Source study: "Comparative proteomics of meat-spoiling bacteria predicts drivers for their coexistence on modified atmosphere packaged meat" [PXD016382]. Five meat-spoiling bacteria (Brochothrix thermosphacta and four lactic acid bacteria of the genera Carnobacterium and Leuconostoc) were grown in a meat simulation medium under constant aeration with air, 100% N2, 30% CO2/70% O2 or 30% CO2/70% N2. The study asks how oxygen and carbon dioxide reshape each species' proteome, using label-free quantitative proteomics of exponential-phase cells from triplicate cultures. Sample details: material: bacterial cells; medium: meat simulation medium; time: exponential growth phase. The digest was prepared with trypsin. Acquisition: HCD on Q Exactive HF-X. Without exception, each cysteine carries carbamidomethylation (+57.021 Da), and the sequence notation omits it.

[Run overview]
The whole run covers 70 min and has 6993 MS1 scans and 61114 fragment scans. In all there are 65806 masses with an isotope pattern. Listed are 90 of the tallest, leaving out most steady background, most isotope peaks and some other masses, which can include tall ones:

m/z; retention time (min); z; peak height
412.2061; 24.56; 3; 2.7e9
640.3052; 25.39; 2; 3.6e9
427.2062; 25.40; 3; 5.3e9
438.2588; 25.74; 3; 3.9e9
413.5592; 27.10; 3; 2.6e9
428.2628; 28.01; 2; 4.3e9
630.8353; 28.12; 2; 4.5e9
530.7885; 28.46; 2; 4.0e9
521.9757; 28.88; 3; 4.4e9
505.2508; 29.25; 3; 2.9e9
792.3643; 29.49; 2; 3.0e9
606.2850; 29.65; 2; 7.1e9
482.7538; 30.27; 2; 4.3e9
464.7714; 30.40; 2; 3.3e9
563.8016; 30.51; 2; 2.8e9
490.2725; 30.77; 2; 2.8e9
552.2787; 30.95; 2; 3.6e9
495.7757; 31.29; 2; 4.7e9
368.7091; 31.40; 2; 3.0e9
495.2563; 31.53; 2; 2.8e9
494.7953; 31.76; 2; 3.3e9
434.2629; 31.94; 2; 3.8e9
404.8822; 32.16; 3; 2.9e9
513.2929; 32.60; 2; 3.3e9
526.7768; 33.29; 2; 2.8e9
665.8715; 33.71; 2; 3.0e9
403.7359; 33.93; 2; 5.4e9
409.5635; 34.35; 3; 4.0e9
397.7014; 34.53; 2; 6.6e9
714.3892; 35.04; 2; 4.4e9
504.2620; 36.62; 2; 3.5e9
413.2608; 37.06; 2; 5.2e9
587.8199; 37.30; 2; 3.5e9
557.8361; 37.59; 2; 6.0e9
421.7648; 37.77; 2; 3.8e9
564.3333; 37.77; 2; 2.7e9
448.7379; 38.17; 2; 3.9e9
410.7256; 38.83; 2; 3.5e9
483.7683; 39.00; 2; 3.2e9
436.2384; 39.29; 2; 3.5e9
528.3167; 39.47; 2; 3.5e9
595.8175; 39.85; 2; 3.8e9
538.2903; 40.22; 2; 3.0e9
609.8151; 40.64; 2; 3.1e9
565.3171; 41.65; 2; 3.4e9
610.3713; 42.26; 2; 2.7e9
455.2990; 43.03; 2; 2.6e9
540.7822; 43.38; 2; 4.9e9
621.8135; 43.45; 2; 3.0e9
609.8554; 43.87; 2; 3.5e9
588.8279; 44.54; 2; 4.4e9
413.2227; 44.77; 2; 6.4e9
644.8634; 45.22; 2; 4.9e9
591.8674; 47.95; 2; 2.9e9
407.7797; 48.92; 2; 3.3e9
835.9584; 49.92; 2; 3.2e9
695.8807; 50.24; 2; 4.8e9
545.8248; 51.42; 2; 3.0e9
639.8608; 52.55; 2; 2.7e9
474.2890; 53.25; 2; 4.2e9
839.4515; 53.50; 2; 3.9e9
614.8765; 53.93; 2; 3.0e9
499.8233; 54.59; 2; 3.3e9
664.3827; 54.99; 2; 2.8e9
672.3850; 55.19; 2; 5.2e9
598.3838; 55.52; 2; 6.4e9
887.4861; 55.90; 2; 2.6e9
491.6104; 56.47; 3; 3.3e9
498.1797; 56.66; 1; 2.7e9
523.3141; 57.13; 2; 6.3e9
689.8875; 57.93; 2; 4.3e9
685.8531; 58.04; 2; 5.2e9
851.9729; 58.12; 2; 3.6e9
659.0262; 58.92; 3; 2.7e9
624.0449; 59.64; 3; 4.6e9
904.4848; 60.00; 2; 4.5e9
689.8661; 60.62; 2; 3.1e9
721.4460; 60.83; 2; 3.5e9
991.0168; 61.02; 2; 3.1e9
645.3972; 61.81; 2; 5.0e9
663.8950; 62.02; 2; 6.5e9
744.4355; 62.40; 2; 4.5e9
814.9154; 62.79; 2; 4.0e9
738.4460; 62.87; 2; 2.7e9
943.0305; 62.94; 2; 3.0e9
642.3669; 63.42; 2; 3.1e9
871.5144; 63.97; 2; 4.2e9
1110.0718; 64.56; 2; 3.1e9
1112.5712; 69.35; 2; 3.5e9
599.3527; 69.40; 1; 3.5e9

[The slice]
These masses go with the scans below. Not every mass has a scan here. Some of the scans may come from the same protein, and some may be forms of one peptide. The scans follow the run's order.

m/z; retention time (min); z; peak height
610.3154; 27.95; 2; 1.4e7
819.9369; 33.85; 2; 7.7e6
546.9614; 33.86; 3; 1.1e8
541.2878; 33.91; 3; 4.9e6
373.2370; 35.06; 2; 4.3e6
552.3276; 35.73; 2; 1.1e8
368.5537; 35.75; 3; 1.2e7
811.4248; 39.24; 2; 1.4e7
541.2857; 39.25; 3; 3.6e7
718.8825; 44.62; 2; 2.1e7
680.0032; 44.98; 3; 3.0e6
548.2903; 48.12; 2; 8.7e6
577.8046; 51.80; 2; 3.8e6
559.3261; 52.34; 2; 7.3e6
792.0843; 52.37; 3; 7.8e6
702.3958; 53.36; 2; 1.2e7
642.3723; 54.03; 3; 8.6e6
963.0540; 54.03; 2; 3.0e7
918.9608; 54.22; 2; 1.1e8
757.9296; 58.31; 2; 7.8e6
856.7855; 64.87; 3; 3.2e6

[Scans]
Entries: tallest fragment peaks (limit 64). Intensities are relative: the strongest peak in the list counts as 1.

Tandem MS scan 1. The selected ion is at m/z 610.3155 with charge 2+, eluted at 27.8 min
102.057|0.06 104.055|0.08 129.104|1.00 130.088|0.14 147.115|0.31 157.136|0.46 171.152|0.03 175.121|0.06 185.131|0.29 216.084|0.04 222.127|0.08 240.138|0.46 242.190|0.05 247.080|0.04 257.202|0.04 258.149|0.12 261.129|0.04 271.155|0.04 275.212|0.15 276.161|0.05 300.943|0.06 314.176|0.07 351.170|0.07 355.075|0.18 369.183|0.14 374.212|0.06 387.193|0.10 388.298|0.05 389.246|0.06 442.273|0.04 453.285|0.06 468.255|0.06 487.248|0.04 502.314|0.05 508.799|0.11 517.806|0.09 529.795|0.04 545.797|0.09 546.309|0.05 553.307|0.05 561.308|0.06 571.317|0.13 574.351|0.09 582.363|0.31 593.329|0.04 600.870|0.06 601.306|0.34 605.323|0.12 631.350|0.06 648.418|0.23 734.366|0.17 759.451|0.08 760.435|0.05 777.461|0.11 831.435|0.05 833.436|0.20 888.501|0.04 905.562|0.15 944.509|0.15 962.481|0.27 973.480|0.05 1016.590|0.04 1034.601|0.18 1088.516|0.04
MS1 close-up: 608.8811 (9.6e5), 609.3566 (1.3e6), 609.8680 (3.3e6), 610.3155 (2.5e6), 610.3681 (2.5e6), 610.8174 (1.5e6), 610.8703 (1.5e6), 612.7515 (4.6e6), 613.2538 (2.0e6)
Candidates:
1. EKEVESELEK (firm, 99%)
From: HTH merR-type domain-containing protein (CKN69_04425, A0A2R7ZV68)
Interpreted peaks: [(129.10, "y1-H2O"), (240.14, "b2-H2O"), (601.31, "precursor-H2O 2+"), (147.12, "y1"), (962.48, "y8"), (833.44, "y7"), (734.37, "y6"), (130.09, "y1-NH3"), (369.18, "b3-H2O"), (258.15, "b2"), (605.32, "y5"), (387.19, "b3"), (545.80, "y9 2+"), (468.26, "b4-H2O"), (102.06, "a1"), (389.25, "y3"), (276.16, "y2")]
Further peaks fit a co-eluting peptide: AIEKEPYLKK, charge 2, m/z 609.87; its peaks: b2 185.13, y2 275.21, b3 314.18, y3 388.30, b4 442.27, b5 571.32, y5 648.42, y6 777.46, b7 831.44, y7 905.56, y8 1034.60

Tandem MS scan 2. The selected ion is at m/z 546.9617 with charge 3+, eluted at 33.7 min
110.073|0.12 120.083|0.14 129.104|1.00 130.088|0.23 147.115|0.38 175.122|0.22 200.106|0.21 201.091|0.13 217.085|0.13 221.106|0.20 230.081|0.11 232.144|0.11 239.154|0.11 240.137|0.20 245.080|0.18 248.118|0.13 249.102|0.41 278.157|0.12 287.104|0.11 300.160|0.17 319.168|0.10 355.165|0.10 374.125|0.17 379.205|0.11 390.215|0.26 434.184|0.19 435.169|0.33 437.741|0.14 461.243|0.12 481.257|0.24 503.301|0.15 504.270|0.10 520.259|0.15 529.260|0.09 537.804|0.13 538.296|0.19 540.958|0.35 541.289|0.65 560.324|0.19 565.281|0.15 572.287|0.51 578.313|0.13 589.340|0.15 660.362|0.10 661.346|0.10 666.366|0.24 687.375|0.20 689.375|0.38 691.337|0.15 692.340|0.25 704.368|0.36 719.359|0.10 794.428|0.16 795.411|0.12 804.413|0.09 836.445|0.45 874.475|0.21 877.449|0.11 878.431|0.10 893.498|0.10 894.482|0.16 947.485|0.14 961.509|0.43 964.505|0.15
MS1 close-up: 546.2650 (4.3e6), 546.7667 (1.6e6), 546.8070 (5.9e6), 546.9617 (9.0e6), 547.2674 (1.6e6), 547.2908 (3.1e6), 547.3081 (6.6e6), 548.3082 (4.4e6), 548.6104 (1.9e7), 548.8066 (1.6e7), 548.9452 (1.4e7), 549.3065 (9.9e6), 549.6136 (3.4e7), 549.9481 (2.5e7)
Candidates:
1. QHADLISGIDKENAK (firm, 99%)
From: Nucleotide-binding protein CKN69_10690 (CKN69_10690, A0A2R8A173)
Interpreted peaks: [(129.10, "y1-H2O"), (541.29, "precursor-NH3 3+"), (961.51, "y9"), (249.10, "b2-NH3"), (147.12, "y1"), (704.37, "y6"), (540.96, "precursor-H2O 3+"), (435.17, "b4-NH3"), (481.26, "y9 2+"), (130.09, "y1-NH3"), (874.48, "y8"), (687.38, "y13 2+"), (434.18, "b4-H2O"), (300.16, "int ADL"), (565.28, "b5"), (589.34, "y5"), (437.74, "y8 2+"), (248.12, "b2-H2O"), (537.80, "y10 2+"), (461.24, "y4"), (110.07, "imm H"), (661.35, "b6-NH3"), (660.36, "b6-H2O"), (804.41, "b8-H2O")]
Further peaks fit a co-eluting peptide: KQFPNVTMK, charge 2, m/z 546.81; its peaks: y2 278.16, y3 379.21, y6 689.38, y7 836.45, y8 964.51

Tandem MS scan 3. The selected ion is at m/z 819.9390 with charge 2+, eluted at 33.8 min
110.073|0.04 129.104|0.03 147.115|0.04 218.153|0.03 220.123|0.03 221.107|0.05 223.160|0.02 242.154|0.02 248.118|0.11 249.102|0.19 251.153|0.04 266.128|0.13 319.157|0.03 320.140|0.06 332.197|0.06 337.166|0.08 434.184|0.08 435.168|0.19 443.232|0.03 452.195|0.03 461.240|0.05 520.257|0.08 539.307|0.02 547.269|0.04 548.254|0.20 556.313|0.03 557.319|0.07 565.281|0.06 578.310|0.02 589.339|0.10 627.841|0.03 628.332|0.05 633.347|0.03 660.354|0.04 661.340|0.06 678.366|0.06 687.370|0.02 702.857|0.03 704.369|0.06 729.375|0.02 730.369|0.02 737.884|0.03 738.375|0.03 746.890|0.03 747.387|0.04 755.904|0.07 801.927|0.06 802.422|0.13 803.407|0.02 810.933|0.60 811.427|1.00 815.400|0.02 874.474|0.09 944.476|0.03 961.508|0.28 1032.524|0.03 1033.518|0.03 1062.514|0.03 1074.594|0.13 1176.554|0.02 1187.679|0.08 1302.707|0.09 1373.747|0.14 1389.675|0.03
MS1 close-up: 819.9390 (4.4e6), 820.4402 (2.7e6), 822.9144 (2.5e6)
The same neutral mass as scan 2, in a different charge state and at about the same time. Recurring here: that scan's b5, y1, y4, y5, y6, y8, y9 and y13 2+.
Candidates:
1. QHADLISGIDKENAK (firm, 99%)
From: Nucleotide-binding protein CKN69_10690 (CKN69_10690, A0A2R8A173)
Interpreted peaks: [(811.43, "precursor-NH3 2+"), (810.93, "precursor-H2O 2+"), (961.51, "y9"), (548.25, "b5-NH3"), (435.17, "b4-NH3"), (249.10, "b2-NH3"), (1373.75, "y13"), (266.13, "b2"), (1074.59, "y10"), (248.12, "b2-H2O"), (589.34, "y5"), (874.47, "y8"), (1302.71, "y12"), (337.17, "b3"), (1187.68, "y11"), (434.18, "b4-H2O"), (755.90, "y14 2+"), (565.28, "b5"), (661.34, "b6-NH3"), (320.14, "b3-NH3"), (332.20, "y3"), (678.37, "b6"), (704.37, "y6"), (461.24, "y4"), (147.12, "y1"), (747.39, "b7-H2O"), (547.27, "b5-H2O"), (660.35, "b6-H2O"), (110.07, "imm H"), (129.10, "y1-H2O"), (1033.52, "b10-NH3"), (738.38, "b14-NH3 2+"), (452.20, "b4"), (944.48, "y9-NH3"), (1032.52, "b10-H2O"), (746.89, "b14 2+"), (737.88, "b14-H2O 2+"), (218.15, "y2"), (702.86, "b13-NH3 2+"), (443.23, "y4-H2O"), (319.16, "b3-H2O"), (687.37, "y13 2+")]

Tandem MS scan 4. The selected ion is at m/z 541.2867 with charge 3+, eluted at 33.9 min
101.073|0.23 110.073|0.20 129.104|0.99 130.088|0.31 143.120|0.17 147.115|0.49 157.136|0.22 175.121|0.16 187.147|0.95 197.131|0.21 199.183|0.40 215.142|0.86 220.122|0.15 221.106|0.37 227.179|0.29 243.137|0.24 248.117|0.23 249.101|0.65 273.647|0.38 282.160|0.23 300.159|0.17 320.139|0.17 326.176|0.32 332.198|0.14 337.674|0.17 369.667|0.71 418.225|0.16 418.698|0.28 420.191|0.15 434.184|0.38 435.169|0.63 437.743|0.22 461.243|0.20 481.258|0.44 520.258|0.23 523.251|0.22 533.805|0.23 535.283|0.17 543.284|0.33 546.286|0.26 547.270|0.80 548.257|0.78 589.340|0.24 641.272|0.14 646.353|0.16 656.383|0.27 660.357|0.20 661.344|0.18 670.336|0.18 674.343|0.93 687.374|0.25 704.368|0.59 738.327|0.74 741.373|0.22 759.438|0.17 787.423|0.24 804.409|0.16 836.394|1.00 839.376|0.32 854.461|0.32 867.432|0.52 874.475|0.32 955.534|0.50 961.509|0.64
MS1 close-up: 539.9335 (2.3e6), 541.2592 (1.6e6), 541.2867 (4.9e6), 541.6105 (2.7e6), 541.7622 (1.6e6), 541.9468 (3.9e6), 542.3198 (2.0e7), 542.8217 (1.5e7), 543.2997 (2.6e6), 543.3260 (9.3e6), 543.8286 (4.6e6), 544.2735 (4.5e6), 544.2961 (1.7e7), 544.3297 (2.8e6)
Compared with scan 2, this peptide measures about 17.02 Da lighter. Recurring here: scan 2's y4, y5, y6, y8, y8 2+, y9, y9 2+ and y13 2+. Moved by the same mass: scan 2's b5 to 548.26.
Candidates:
1. [-17.0265]-QHADLISGIDKENAK (firm, 99%)
From: Nucleotide-binding protein CKN69_10690 (CKN69_10690, A0A2R8A173)
Interpreted peaks: [(129.10, "y1-H2O"), (548.26, "b5"), (249.10, "b2"), (961.51, "y9"), (435.17, "b4"), (704.37, "y6"), (147.12, "y1"), (481.26, "y9 2+"), (221.11, "a2"), (874.48, "y8"), (130.09, "y1-NH3"), (687.37, "y13 2+"), (589.34, "y5"), (520.26, "a5"), (101.07, "imm Q"), (437.74, "y8 2+"), (110.07, "imm H"), (461.24, "y4"), (661.34, "b6"), (535.28, "precursor-H2O 3+"), (320.14, "b3"), (300.16, "int ADL"), (332.20, "y3")]

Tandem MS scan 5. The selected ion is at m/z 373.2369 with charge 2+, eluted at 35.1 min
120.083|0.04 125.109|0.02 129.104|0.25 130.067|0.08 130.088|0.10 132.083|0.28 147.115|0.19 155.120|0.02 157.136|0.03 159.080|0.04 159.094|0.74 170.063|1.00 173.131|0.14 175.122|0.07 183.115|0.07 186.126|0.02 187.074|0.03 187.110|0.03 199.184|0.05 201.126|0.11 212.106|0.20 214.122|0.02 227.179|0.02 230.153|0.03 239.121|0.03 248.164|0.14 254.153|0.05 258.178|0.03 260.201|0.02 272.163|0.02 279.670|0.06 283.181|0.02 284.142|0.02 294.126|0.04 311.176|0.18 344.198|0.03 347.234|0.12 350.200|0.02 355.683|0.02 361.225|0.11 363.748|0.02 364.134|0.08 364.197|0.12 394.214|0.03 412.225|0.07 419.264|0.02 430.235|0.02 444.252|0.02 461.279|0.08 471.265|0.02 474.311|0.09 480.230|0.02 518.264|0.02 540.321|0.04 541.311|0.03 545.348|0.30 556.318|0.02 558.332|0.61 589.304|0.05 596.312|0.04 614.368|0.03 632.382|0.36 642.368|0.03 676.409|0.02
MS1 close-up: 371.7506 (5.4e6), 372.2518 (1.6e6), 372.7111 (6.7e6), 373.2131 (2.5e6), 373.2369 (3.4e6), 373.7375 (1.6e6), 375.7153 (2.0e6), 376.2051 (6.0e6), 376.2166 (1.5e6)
Candidates:
1. LSAISVR (firm, 99%)
From: HTH merR-type domain-containing protein (CKN69_04425, A0A2R7ZV68)
Interpreted peaks: [(632.38, "y6"), (545.35, "y5"), (173.13, "a2"), (201.13, "b2"), (361.23, "y3"), (474.31, "y4"), (175.12, "y1"), (183.12, "b2-H2O"), (254.15, "b3-H2O"), (614.37, "y6-H2O"), (344.20, "y3-NH3"), (272.16, "b3")]

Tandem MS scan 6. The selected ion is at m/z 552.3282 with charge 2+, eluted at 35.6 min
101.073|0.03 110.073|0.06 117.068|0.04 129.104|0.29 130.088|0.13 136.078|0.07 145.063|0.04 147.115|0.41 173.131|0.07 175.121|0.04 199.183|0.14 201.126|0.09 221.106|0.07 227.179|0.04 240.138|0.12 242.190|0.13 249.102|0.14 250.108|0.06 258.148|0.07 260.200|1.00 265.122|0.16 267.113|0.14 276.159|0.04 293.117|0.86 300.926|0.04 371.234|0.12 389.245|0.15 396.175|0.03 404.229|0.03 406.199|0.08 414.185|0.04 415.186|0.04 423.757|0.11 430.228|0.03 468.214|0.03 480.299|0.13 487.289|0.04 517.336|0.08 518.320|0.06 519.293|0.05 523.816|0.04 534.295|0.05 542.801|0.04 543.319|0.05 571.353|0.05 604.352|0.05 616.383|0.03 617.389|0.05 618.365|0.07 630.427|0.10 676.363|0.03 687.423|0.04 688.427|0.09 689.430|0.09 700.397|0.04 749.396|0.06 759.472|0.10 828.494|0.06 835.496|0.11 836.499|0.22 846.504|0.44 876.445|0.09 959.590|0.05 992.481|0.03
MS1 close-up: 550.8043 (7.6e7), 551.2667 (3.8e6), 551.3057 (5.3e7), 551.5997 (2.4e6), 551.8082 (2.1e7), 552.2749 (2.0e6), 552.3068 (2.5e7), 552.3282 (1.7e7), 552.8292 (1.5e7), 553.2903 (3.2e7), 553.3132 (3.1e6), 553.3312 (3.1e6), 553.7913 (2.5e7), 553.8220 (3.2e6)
Candidates:
1. GSISEIKLEK (firm, 99%)
From: Nucleotide-binding protein CKN69_10690 (CKN69_10690, A0A2R8A173)
Interpreted peaks: [(846.50, "y7"), (147.12, "y1"), (129.10, "y1-H2O"), (389.25, "y3"), (130.09, "y1-NH3"), (480.30, "y8 2+"), (240.14, "b3-H2O"), (371.23, "y3-H2O"), (423.76, "y7 2+"), (630.43, "y5"), (759.47, "y6"), (258.15, "b3"), (828.49, "b8"), (543.32, "precursor-H2O 2+"), (959.59, "y8"), (276.16, "y2"), (145.06, "b2"), (523.82, "y9 2+"), (117.07, "a2")]
Further peaks fit a co-eluting peptide: EHFAVIGTAR, charge 2, m/z 550.80; its peaks: y1 175.12, b2 267.11, y4 404.23, b3 414.19, y6 616.38, y7 687.42

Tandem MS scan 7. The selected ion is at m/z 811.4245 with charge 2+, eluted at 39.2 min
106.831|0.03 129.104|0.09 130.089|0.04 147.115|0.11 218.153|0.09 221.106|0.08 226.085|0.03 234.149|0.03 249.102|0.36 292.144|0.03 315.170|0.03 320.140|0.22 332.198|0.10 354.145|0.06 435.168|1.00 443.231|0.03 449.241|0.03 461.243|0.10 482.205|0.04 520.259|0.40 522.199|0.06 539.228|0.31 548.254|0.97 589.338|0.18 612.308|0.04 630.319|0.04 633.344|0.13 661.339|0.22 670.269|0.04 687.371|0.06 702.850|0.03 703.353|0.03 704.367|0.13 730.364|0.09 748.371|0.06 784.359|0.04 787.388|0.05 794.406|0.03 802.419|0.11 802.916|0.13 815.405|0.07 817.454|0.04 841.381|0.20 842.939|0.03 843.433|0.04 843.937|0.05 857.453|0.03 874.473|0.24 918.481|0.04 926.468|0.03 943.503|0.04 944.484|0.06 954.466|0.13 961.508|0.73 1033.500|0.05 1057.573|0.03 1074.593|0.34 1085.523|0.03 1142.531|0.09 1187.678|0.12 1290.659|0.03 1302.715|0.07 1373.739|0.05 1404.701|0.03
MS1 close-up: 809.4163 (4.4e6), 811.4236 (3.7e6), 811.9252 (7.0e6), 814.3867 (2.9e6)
Same neutral mass as scan 4, at another charge, but 5 min later. Recurring here: that scan's y1, y3, y4, y5, y6, y8, y9 and y13 2+.
Candidates:
1. [-17.0265]-QHADLISGIDKENAK (firm, 99%)
From: Nucleotide-binding protein CKN69_10690 (CKN69_10690, A0A2R8A173)
Interpreted peaks: [(435.17, "b4"), (548.25, "b5"), (961.51, "y9"), (520.26, "a5"), (249.10, "b2"), (1074.59, "y10"), (874.47, "y8"), (661.34, "b6"), (320.14, "b3"), (589.34, "y5"), (633.34, "a6"), (802.92, "precursor-NH3 2+"), (704.37, "y6"), (1187.68, "y11"), (802.42, "precursor-H2O 2+"), (147.12, "y1"), (332.20, "y3"), (461.24, "y4"), (730.36, "b7-H2O"), (129.10, "y1-H2O"), (218.15, "y2"), (221.11, "a2"), (1302.72, "y12"), (687.37, "y13 2+"), (748.37, "b7"), (944.48, "y9-NH3"), (1373.74, "y13"), (787.39, "b8-H2O"), (1033.50, "b10"), (130.09, "y1-NH3"), (943.50, "y9-H2O"), (817.45, "y7"), (918.48, "b9"), (1057.57, "y10-NH3"), (703.35, "b13 2+ M+1"), (702.85, "b13 2+"), (443.23, "y4-H2O"), (857.45, "y8-NH3"), (1290.66, "b12"), (315.17, "y3-NH3"), (292.14, "a3"), (1404.70, "b13")]

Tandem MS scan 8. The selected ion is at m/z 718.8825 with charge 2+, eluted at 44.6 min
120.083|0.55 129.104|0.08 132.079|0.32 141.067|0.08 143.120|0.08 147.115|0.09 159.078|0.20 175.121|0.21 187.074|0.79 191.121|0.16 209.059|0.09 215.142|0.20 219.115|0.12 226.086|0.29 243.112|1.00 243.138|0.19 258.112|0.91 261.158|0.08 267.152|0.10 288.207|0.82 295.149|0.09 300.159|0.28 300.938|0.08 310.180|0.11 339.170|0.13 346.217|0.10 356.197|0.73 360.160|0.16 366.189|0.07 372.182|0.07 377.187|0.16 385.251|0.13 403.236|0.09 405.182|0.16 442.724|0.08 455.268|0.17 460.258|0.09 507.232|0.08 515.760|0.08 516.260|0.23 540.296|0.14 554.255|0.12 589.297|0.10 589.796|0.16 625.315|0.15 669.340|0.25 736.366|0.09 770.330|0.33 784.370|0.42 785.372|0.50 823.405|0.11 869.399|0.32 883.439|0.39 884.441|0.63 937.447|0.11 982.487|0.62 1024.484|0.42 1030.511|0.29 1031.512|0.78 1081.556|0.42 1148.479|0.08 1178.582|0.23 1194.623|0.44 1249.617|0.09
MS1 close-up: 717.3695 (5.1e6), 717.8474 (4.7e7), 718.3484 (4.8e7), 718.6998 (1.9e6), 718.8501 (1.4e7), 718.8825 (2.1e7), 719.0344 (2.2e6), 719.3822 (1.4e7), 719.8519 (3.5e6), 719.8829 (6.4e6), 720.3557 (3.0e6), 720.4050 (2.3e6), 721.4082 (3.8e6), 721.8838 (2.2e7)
Candidates:
1. NQLVLVSEDEYK (good, 90%)
From: Nucleotide-binding protein CKN69_10690 (CKN69_10690, A0A2R8A173)
Interpreted peaks: [(243.11, "b2"), (356.20, "b3"), (982.49, "y8"), (1081.56, "y9"), (770.33, "y6"), (869.40, "y7"), (226.09, "b2-NH3"), (455.27, "b4"), (339.17, "b3-NH3"), (554.26, "y4"), (310.18, "y2"), (147.12, "y1"), (129.10, "y1-H2O")]
Further peaks fit a co-eluting peptide: GEAFFVDEHDLR, charge 2, m/z 717.85; its peaks: y1 175.12, b2 187.07, b3 258.11, y2 288.21, y3 403.24, b4 405.18, y4 540.30, y5 669.34, y6 784.37, y7 883.44, y8 1030.51

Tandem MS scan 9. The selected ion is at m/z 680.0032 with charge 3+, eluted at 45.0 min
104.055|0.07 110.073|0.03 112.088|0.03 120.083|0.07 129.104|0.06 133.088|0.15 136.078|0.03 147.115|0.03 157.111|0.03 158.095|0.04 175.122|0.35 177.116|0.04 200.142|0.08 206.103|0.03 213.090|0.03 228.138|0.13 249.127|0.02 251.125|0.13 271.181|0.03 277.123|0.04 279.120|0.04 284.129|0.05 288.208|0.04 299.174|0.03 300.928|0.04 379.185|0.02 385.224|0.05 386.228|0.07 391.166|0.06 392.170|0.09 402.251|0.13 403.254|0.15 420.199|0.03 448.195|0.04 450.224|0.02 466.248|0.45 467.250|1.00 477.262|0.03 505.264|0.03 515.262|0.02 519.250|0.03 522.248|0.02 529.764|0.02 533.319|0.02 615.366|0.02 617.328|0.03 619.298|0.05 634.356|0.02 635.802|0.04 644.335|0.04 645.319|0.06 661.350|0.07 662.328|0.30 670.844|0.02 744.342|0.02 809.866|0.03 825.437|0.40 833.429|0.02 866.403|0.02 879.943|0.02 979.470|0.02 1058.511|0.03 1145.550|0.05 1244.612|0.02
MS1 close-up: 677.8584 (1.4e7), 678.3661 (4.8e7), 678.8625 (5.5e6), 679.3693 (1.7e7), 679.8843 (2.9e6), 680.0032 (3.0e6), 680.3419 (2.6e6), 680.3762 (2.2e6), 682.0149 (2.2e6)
Candidates:
1. MFTIYHVSPAQEEEVEK as its M+1 isotope (tentative, 55%)
2. other (tentative, 45%)
From: HTH merR-type domain-containing protein (CKN69_04425, A0A2R7ZV68), if the peptide is right
Interpreted peaks: [(251.13, "a2"), (120.08, "imm F"), (104.06, "imm M"), (129.10, "y1-H2O"), (1145.55, "y10"), (279.12, "b2"), (1058.51, "y9"), (147.12, "y1"), (110.07, "imm H"), (136.08, "imm Y"), (529.76, "y9 2+"), (1244.61, "y11"), (744.34, "y6-H2O"), (879.94, "y15 2+"), (979.47, "b8")]

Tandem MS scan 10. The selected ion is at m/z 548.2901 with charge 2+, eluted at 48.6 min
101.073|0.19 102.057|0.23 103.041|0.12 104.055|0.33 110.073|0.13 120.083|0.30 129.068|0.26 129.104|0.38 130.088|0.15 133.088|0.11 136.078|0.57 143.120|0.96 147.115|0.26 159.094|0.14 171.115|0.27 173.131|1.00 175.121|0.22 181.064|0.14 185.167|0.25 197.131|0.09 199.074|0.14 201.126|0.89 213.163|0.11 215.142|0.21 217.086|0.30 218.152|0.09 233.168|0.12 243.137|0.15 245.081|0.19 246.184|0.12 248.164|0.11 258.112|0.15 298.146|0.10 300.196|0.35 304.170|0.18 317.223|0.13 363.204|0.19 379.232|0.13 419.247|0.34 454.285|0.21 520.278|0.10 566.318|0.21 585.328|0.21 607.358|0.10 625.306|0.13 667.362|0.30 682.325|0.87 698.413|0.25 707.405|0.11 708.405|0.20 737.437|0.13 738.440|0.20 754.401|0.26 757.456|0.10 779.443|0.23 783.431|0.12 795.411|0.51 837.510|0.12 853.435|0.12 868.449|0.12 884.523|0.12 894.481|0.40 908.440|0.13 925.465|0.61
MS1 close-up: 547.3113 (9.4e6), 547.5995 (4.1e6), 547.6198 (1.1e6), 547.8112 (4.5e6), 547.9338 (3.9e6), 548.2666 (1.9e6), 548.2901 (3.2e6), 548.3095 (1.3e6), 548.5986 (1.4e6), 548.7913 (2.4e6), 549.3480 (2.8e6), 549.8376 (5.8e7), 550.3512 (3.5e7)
Candidates:
1. GIGNSTFPFR (firm, 99%)
From: Metallophosphoesterase (CKN69_01780, A0A2R7ZYR6)
Interpreted peaks: [(143.12, "a2"), (925.47, "y8"), (419.25, "y3"), (667.36, "y5"), (120.08, "imm F"), (171.12, "b2"), (754.40, "y6"), (175.12, "y1"), (566.32, "y4"), (908.44, "y8-NH3"), (868.45, "y7")]
Further peaks fit a co-eluting peptide: M[+15.9949]NNMSYSVLMHGLK, charge 3, m/z 547.60; its peaks: y1 147.12, y3 317.22, y4 454.29, y5 585.33, y6 698.41

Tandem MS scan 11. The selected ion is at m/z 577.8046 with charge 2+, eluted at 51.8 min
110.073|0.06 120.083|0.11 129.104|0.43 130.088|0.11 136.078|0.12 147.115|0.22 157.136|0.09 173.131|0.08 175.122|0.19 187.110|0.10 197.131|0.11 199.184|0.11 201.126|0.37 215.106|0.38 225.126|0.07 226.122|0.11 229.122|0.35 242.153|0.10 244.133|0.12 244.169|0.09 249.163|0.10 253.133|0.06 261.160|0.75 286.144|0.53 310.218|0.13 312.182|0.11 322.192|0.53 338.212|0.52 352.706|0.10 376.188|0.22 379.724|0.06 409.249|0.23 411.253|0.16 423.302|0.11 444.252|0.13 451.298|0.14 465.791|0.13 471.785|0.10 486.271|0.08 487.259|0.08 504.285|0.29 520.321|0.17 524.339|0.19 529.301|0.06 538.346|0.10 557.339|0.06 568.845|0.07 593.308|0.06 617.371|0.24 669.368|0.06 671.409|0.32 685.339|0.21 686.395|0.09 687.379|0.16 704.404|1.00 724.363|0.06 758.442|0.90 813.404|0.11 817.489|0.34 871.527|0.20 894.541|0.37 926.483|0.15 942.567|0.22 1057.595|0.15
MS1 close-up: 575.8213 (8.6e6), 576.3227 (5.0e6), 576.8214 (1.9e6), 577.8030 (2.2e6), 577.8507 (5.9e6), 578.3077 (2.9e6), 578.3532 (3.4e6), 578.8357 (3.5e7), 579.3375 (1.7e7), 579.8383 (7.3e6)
Candidates:
1. VELQFTN[+0.9840]FR (fair, 75%)
2. other (speculative, 25%)
From: Nucleotide-binding protein CKN69_10690 (CKN69_10690, A0A2R8A173), if the peptide is right
Interpreted peaks: [(322.19, "y2"), (201.13, "a2"), (229.12, "b2"), (685.34, "y5"), (175.12, "y1"), (926.48, "y7"), (813.40, "y6"), (120.08, "imm F")]

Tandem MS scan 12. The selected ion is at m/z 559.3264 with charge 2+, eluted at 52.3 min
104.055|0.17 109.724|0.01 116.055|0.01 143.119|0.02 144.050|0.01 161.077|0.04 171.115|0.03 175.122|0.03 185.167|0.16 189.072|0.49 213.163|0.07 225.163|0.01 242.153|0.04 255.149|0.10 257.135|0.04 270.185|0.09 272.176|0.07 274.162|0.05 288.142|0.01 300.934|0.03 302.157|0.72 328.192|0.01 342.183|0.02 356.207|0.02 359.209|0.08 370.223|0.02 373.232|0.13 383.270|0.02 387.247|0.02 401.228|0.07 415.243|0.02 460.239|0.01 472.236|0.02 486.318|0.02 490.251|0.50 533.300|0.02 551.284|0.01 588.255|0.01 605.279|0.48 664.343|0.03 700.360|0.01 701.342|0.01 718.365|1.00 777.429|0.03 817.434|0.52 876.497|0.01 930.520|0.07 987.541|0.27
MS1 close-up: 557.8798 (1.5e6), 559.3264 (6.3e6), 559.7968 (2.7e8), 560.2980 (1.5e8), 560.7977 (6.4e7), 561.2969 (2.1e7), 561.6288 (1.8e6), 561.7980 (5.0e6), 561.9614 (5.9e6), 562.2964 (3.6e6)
Candidates:
1. AGLVIMGLSEK (fair, 75%)
2. other (speculative, 25%)
From: Metallophosphoesterase (CKN69_01780, A0A2R7ZYR6), if the peptide is right
Interpreted peaks: [(104.06, "imm M"), (242.15, "b3"), (777.43, "y7"), (664.34, "y6"), (533.30, "y5"), (876.50, "y8")]

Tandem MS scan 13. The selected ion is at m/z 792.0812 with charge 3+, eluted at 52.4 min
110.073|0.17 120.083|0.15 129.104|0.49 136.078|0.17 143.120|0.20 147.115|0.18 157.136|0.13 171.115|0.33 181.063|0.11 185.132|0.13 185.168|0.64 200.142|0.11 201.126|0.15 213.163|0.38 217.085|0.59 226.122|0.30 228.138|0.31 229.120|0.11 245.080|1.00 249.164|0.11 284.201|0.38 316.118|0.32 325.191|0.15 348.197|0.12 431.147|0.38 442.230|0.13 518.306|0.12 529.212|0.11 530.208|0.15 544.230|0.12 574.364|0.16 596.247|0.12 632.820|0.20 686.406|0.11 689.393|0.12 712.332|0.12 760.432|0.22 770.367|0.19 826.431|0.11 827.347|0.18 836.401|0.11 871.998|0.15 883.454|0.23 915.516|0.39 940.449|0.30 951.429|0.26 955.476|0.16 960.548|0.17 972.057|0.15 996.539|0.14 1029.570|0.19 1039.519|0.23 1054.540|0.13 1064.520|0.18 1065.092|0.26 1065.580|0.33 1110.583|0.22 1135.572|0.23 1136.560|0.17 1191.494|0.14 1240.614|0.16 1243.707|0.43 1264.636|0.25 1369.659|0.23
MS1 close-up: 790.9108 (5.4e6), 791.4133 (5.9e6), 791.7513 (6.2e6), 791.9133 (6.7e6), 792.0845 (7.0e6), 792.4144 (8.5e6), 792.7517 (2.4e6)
Candidates:
1. HYNQLNLLNPQVIDTESGYR (good, 90%)
From: HTH merR-type domain-containing protein (CKN69_04425, A0A2R7ZV68)
Interpreted peaks: [(940.45, "y8"), (1264.64, "y11"), (883.45, "b7"), (1039.52, "y9"), (1110.58, "b9"), (632.82, "y11 2+"), (770.37, "b6"), (110.07, "imm H"), (136.08, "imm Y"), (996.54, "b8"), (442.23, "b7 2+"), (712.33, "y6")]

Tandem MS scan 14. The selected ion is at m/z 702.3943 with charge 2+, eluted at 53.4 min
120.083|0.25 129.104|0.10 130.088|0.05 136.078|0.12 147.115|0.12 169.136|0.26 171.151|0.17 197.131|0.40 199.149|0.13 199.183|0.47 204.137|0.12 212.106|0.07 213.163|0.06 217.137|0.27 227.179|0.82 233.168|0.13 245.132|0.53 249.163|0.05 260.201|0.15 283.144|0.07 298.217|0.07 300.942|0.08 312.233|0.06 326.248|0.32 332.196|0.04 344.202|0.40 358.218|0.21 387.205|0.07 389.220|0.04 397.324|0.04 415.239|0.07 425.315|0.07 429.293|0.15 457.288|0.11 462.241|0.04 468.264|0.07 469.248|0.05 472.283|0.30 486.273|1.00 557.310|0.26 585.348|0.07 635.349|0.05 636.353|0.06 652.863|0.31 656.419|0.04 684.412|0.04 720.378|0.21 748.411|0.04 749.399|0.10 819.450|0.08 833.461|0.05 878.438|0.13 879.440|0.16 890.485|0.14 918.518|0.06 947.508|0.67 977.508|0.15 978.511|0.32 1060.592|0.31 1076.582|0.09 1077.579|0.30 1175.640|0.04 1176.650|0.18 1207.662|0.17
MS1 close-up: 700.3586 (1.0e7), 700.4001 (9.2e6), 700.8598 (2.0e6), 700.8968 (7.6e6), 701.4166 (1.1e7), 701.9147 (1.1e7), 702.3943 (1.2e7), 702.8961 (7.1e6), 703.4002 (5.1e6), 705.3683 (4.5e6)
Candidates:
1. VPFIGGLYAPGQGK (good, 90%)
From: Metallophosphoesterase (CKN69_01780, A0A2R7ZYR6)
Interpreted peaks: [(486.27, "y5"), (947.51, "y10"), (245.13, "int PF"), (344.20, "b3"), (197.13, "b2"), (652.86, "y13 2+"), (1060.59, "y11"), (217.14, "int PF-CO"), (169.14, "a2"), (557.31, "y6"), (120.08, "imm F"), (358.22, "int PFI"), (720.38, "y7"), (1207.66, "y12"), (429.29, "a4"), (890.49, "y9"), (204.14, "y2"), (147.12, "y1"), (136.08, "imm Y"), (457.29, "b4"), (129.10, "y1-H2O"), (283.14, "int PGQ"), (415.24, "int PFIG"), (585.35, "int PFIGGL"), (918.52, "b9"), (469.25, "y5-NH3"), (833.46, "y8"), (130.09, "y1-NH3"), (389.22, "y4"), (684.41, "b7"), (332.20, "y3"), (656.42, "a7")]
Further peaks fit a co-eluting peptide: LLVVVENYPDLK, charge 2, m/z 701.42; its peaks: b2 227.18, y2 260.20, b3 326.25, b4 425.32, y4 472.28, y5 635.35, y7 878.44, y8 977.51, y9 1076.58, y10 1175.64

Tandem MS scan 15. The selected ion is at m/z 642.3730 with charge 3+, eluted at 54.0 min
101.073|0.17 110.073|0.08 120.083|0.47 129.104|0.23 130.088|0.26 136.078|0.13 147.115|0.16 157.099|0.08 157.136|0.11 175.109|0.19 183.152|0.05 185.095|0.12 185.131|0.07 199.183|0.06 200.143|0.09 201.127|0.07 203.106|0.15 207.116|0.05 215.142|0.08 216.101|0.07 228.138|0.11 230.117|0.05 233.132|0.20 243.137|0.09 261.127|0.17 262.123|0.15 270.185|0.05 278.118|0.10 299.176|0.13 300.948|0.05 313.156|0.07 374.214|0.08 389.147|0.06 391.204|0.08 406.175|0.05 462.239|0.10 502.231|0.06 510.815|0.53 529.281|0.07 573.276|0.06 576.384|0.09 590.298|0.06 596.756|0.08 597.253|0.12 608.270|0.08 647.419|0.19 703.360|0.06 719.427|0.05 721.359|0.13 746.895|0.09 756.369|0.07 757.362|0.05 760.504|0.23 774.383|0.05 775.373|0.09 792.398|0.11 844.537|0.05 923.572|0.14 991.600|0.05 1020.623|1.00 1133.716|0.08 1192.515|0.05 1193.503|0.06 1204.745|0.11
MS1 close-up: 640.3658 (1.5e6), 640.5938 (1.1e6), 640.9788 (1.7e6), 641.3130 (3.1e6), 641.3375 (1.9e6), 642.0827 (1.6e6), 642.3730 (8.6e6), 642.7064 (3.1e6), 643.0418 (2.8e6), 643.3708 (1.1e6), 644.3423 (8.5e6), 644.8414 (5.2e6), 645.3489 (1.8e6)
Candidates:
1. TTQYNIAIPYLATSLKK (firm, 99%)
From: Metallophosphoesterase (CKN69_01780, A0A2R7ZYR6)
Interpreted peaks: [(1020.62, "y9"), (510.82, "y9 2+"), (130.09, "y1-NH3"), (760.50, "y7"), (129.10, "y1-H2O"), (233.13, "int PY-CO"), (647.42, "y6"), (175.11, "a2"), (261.13, "int PY"), (101.07, "imm Q"), (147.12, "y1"), (203.11, "b2"), (923.57, "y8"), (136.08, "imm Y"), (721.36, "b6"), (299.18, "int NIA"), (185.10, "b2-H2O"), (228.14, "int NI"), (792.40, "b7"), (1204.75, "y11"), (157.14, "int IA-CO"), (278.12, "int YN"), (462.24, "int YNIA"), (200.14, "int NI-CO"), (775.37, "b7-NH3"), (576.38, "y5"), (1133.72, "y10"), (608.27, "b5"), (374.21, "int IPY"), (391.20, "int YNI"), (313.16, "b3-H2O"), (185.13, "int IA"), (201.13, "int SL"), (703.36, "b6-H2O"), (230.12, "int TQ"), (406.18, "int QYN"), (774.38, "b7-H2O")]

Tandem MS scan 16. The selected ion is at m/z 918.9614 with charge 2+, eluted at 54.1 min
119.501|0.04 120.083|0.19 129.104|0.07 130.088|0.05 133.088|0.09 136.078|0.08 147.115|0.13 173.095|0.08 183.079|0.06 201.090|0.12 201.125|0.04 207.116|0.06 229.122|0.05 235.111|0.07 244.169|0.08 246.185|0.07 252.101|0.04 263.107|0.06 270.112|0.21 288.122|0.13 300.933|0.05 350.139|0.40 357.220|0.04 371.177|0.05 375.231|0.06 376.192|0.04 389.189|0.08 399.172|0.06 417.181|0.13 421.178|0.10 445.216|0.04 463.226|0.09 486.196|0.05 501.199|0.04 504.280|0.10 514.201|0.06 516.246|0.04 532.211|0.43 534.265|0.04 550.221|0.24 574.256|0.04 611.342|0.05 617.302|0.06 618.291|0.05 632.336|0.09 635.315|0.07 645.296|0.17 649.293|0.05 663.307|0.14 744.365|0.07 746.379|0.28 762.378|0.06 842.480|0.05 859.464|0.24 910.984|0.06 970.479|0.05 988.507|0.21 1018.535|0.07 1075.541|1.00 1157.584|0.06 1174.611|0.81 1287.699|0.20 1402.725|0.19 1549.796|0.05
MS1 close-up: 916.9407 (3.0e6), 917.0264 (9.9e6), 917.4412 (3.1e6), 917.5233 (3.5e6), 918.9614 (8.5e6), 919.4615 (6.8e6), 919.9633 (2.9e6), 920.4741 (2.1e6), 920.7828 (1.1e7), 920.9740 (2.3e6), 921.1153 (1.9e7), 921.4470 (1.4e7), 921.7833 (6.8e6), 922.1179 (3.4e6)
Candidates:
1. EASFDIVSEINQEEVK (firm, 99%)
From: Nucleotide-binding protein CKN69_10690 (CKN69_10690, A0A2R8A173)
Interpreted peaks: [(1075.54, "y9"), (1174.61, "y10"), (532.21, "b5-H2O"), (350.14, "int SFD"), (746.38, "y6"), (550.22, "b5"), (859.46, "y7"), (988.51, "y8"), (270.11, "b3-H2O"), (1287.70, "y11"), (120.08, "imm F"), (1402.73, "y12"), (645.30, "b6-H2O"), (663.31, "b6"), (417.18, "b4-H2O"), (147.12, "y1"), (288.12, "b3"), (201.09, "b2"), (421.18, "int ASFD"), (632.34, "y5"), (463.23, "int SFDI"), (173.10, "a2"), (235.11, "int SF"), (635.32, "a6"), (246.19, "y2"), (129.10, "y1-H2O"), (744.37, "b7-H2O"), (263.11, "int FD"), (207.12, "int SF-CO"), (183.08, "b2-H2O"), (375.23, "y3"), (1157.58, "y10-NH3"), (762.38, "b7"), (229.12, "int DI"), (1549.80, "y13"), (130.09, "y1-NH3"), (357.22, "y3-H2O"), (376.19, "int FDI"), (501.20, "int NQEE"), (201.13, "int DI-CO")]

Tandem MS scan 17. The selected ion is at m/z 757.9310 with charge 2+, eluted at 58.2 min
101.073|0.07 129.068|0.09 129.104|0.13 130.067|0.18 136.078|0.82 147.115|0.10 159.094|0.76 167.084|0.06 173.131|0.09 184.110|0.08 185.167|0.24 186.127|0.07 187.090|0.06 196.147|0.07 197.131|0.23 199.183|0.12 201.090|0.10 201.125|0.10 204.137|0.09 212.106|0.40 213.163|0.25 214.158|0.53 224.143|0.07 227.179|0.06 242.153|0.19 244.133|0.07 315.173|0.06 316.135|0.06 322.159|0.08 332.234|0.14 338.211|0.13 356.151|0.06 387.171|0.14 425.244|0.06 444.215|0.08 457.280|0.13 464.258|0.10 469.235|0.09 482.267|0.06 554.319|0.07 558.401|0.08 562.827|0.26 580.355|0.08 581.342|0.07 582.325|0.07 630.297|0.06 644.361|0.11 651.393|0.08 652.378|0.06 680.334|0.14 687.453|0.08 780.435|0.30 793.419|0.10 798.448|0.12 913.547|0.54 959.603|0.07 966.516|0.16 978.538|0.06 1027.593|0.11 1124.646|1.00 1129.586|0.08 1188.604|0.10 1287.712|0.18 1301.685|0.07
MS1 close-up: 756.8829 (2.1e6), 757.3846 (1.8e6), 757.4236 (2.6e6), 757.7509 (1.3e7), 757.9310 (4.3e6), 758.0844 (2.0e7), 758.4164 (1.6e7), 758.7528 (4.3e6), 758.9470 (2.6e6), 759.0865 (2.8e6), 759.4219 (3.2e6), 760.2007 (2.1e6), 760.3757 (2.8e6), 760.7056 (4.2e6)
Candidates:
1. VLIDEAEWLQIGK as its M+1 isotope (tentative, 50%)
2. other (tentative, 50%)
From: Metallophosphoesterase (CKN69_01780, A0A2R7ZYR6), if the peptide is right
Interpreted peaks: [(159.09, "imm W"), (213.16, "b2"), (185.17, "a2"), (129.10, "y1-H2O"), (147.12, "y1"), (464.26, "y8-NH3 2+"), (1188.60, "y10"), (204.14, "y2"), (186.13, "y2-H2O"), (101.07, "imm Q"), (1301.69, "y11")]

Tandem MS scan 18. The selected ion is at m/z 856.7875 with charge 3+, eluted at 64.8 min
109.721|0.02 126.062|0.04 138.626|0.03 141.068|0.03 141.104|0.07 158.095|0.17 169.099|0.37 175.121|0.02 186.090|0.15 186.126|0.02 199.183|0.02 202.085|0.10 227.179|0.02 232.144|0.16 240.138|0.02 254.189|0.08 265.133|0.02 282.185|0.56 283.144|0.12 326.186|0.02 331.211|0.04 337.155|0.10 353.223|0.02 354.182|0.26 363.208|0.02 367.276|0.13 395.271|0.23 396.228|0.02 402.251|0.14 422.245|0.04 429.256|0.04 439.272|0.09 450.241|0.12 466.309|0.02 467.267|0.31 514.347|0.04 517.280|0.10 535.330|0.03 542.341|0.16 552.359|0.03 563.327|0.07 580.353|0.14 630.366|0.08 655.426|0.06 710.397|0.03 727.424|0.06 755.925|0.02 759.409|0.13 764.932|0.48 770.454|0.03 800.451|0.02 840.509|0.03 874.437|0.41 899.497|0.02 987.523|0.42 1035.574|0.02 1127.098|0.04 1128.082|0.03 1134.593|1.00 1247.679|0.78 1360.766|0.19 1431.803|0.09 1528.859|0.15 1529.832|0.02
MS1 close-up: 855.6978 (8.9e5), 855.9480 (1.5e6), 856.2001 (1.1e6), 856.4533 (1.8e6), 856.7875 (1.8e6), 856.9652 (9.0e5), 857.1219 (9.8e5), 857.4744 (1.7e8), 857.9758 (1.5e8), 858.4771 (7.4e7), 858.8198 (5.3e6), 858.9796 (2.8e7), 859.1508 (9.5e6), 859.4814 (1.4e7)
Candidates:
1. SNLPSYQEEGKLWGLLYEELAK as its M+1 isotope (speculative, 30%)
2. other (fair, 70%)
From: HTH merR-type domain-containing protein (CKN69_04425, A0A2R7ZV68), if the peptide is right
Interpreted peaks: [(202.09, "b2"), (1035.57, "y9")]

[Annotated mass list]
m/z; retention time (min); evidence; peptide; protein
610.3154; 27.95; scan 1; EKEVESELEK; HTH merR-type domain-containing protein (A0A2R7ZV68)
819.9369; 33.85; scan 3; QHADLISGIDKENAK; Nucleotide-binding protein CKN69_10690 (A0A2R8A173)
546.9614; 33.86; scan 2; QHADLISGIDKENAK; Nucleotide-binding protein CKN69_10690 (A0A2R8A173)
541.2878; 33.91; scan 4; [-17.0265]-QHADLISGIDKENAK; Nucleotide-binding protein CKN69_10690 (A0A2R8A173)
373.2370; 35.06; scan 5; LSAISVR; HTH merR-type domain-containing protein (A0A2R7ZV68)
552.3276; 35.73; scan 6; GSISEIKLEK; Nucleotide-binding protein CKN69_10690 (A0A2R8A173)
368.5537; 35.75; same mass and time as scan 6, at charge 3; GSISEIKLEK; Nucleotide-binding protein CKN69_10690 (A0A2R8A173)
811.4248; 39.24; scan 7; [-17.0265]-QHADLISGIDKENAK; Nucleotide-binding protein CKN69_10690 (A0A2R8A173)
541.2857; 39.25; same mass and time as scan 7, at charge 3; [-17.0265]-QHADLISGIDKENAK; Nucleotide-binding protein CKN69_10690 (A0A2R8A173)
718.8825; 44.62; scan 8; NQLVLVSEDEYK; Nucleotide-binding protein CKN69_10690 (A0A2R8A173)
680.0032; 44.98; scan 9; MFTIYHVSPAQEEEVEK as its M+1 isotope (uncertain); HTH merR-type domain-containing protein (A0A2R7ZV68), if the peptide is right
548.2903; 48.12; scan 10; GIGNSTFPFR; Metallophosphoesterase (A0A2R7ZYR6)
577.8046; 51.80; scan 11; VELQFTN[+0.9840]FR (uncertain); Nucleotide-binding protein CKN69_10690 (A0A2R8A173), if the peptide is right
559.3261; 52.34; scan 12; AGLVIMGLSEK (uncertain); Metallophosphoesterase (A0A2R7ZYR6), if the peptide is right
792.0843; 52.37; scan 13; HYNQLNLLNPQVIDTESGYR; HTH merR-type domain-containing protein (A0A2R7ZV68)
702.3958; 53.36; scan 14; VPFIGGLYAPGQGK; Metallophosphoesterase (A0A2R7ZYR6)
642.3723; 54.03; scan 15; TTQYNIAIPYLATSLKK; Metallophosphoesterase (A0A2R7ZYR6)
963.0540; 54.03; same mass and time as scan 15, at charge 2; TTQYNIAIPYLATSLKK; Metallophosphoesterase (A0A2R7ZYR6)
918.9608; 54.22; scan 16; EASFDIVSEINQEEVK; Nucleotide-binding protein CKN69_10690 (A0A2R8A173)
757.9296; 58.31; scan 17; VLIDEAEWLQIGK as its M+1 isotope (only a guess); Metallophosphoesterase (A0A2R7ZYR6), if the peptide is right
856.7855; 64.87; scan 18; SNLPSYQEEGKLWGLLYEELAK as its M+1 isotope (only a guess); HTH merR-type domain-containing protein (A0A2R7ZV68), if the peptide is right

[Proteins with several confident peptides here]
- Scans 1, 5 and 13: 3 peptides of HTH merR-type domain-containing protein (CKN69_04425, A0A2R7ZV68). These scans cover residues 10-16, 20-39 and 83-92 of its 268 residues. Scans 9 and 18 may belong here too.
- Scans 2, 3, 4, 6, 7, 8 and 16: 4 peptides of Nucleotide-binding protein CKN69_10690 (CKN69_10690, A0A2R8A173). These scans cover residues 4-19, 37-58 and 95-109 of its 163 residues. Scan 11 may belong here too.
- Scans 10, 14 and 15: 3 peptides of Metallophosphoesterase (CKN69_01780, A0A2R7ZYR6). These scans cover residues 27-43, 220-233 and 257-266 of its 279 residues. Scans 12 and 17 may belong here too.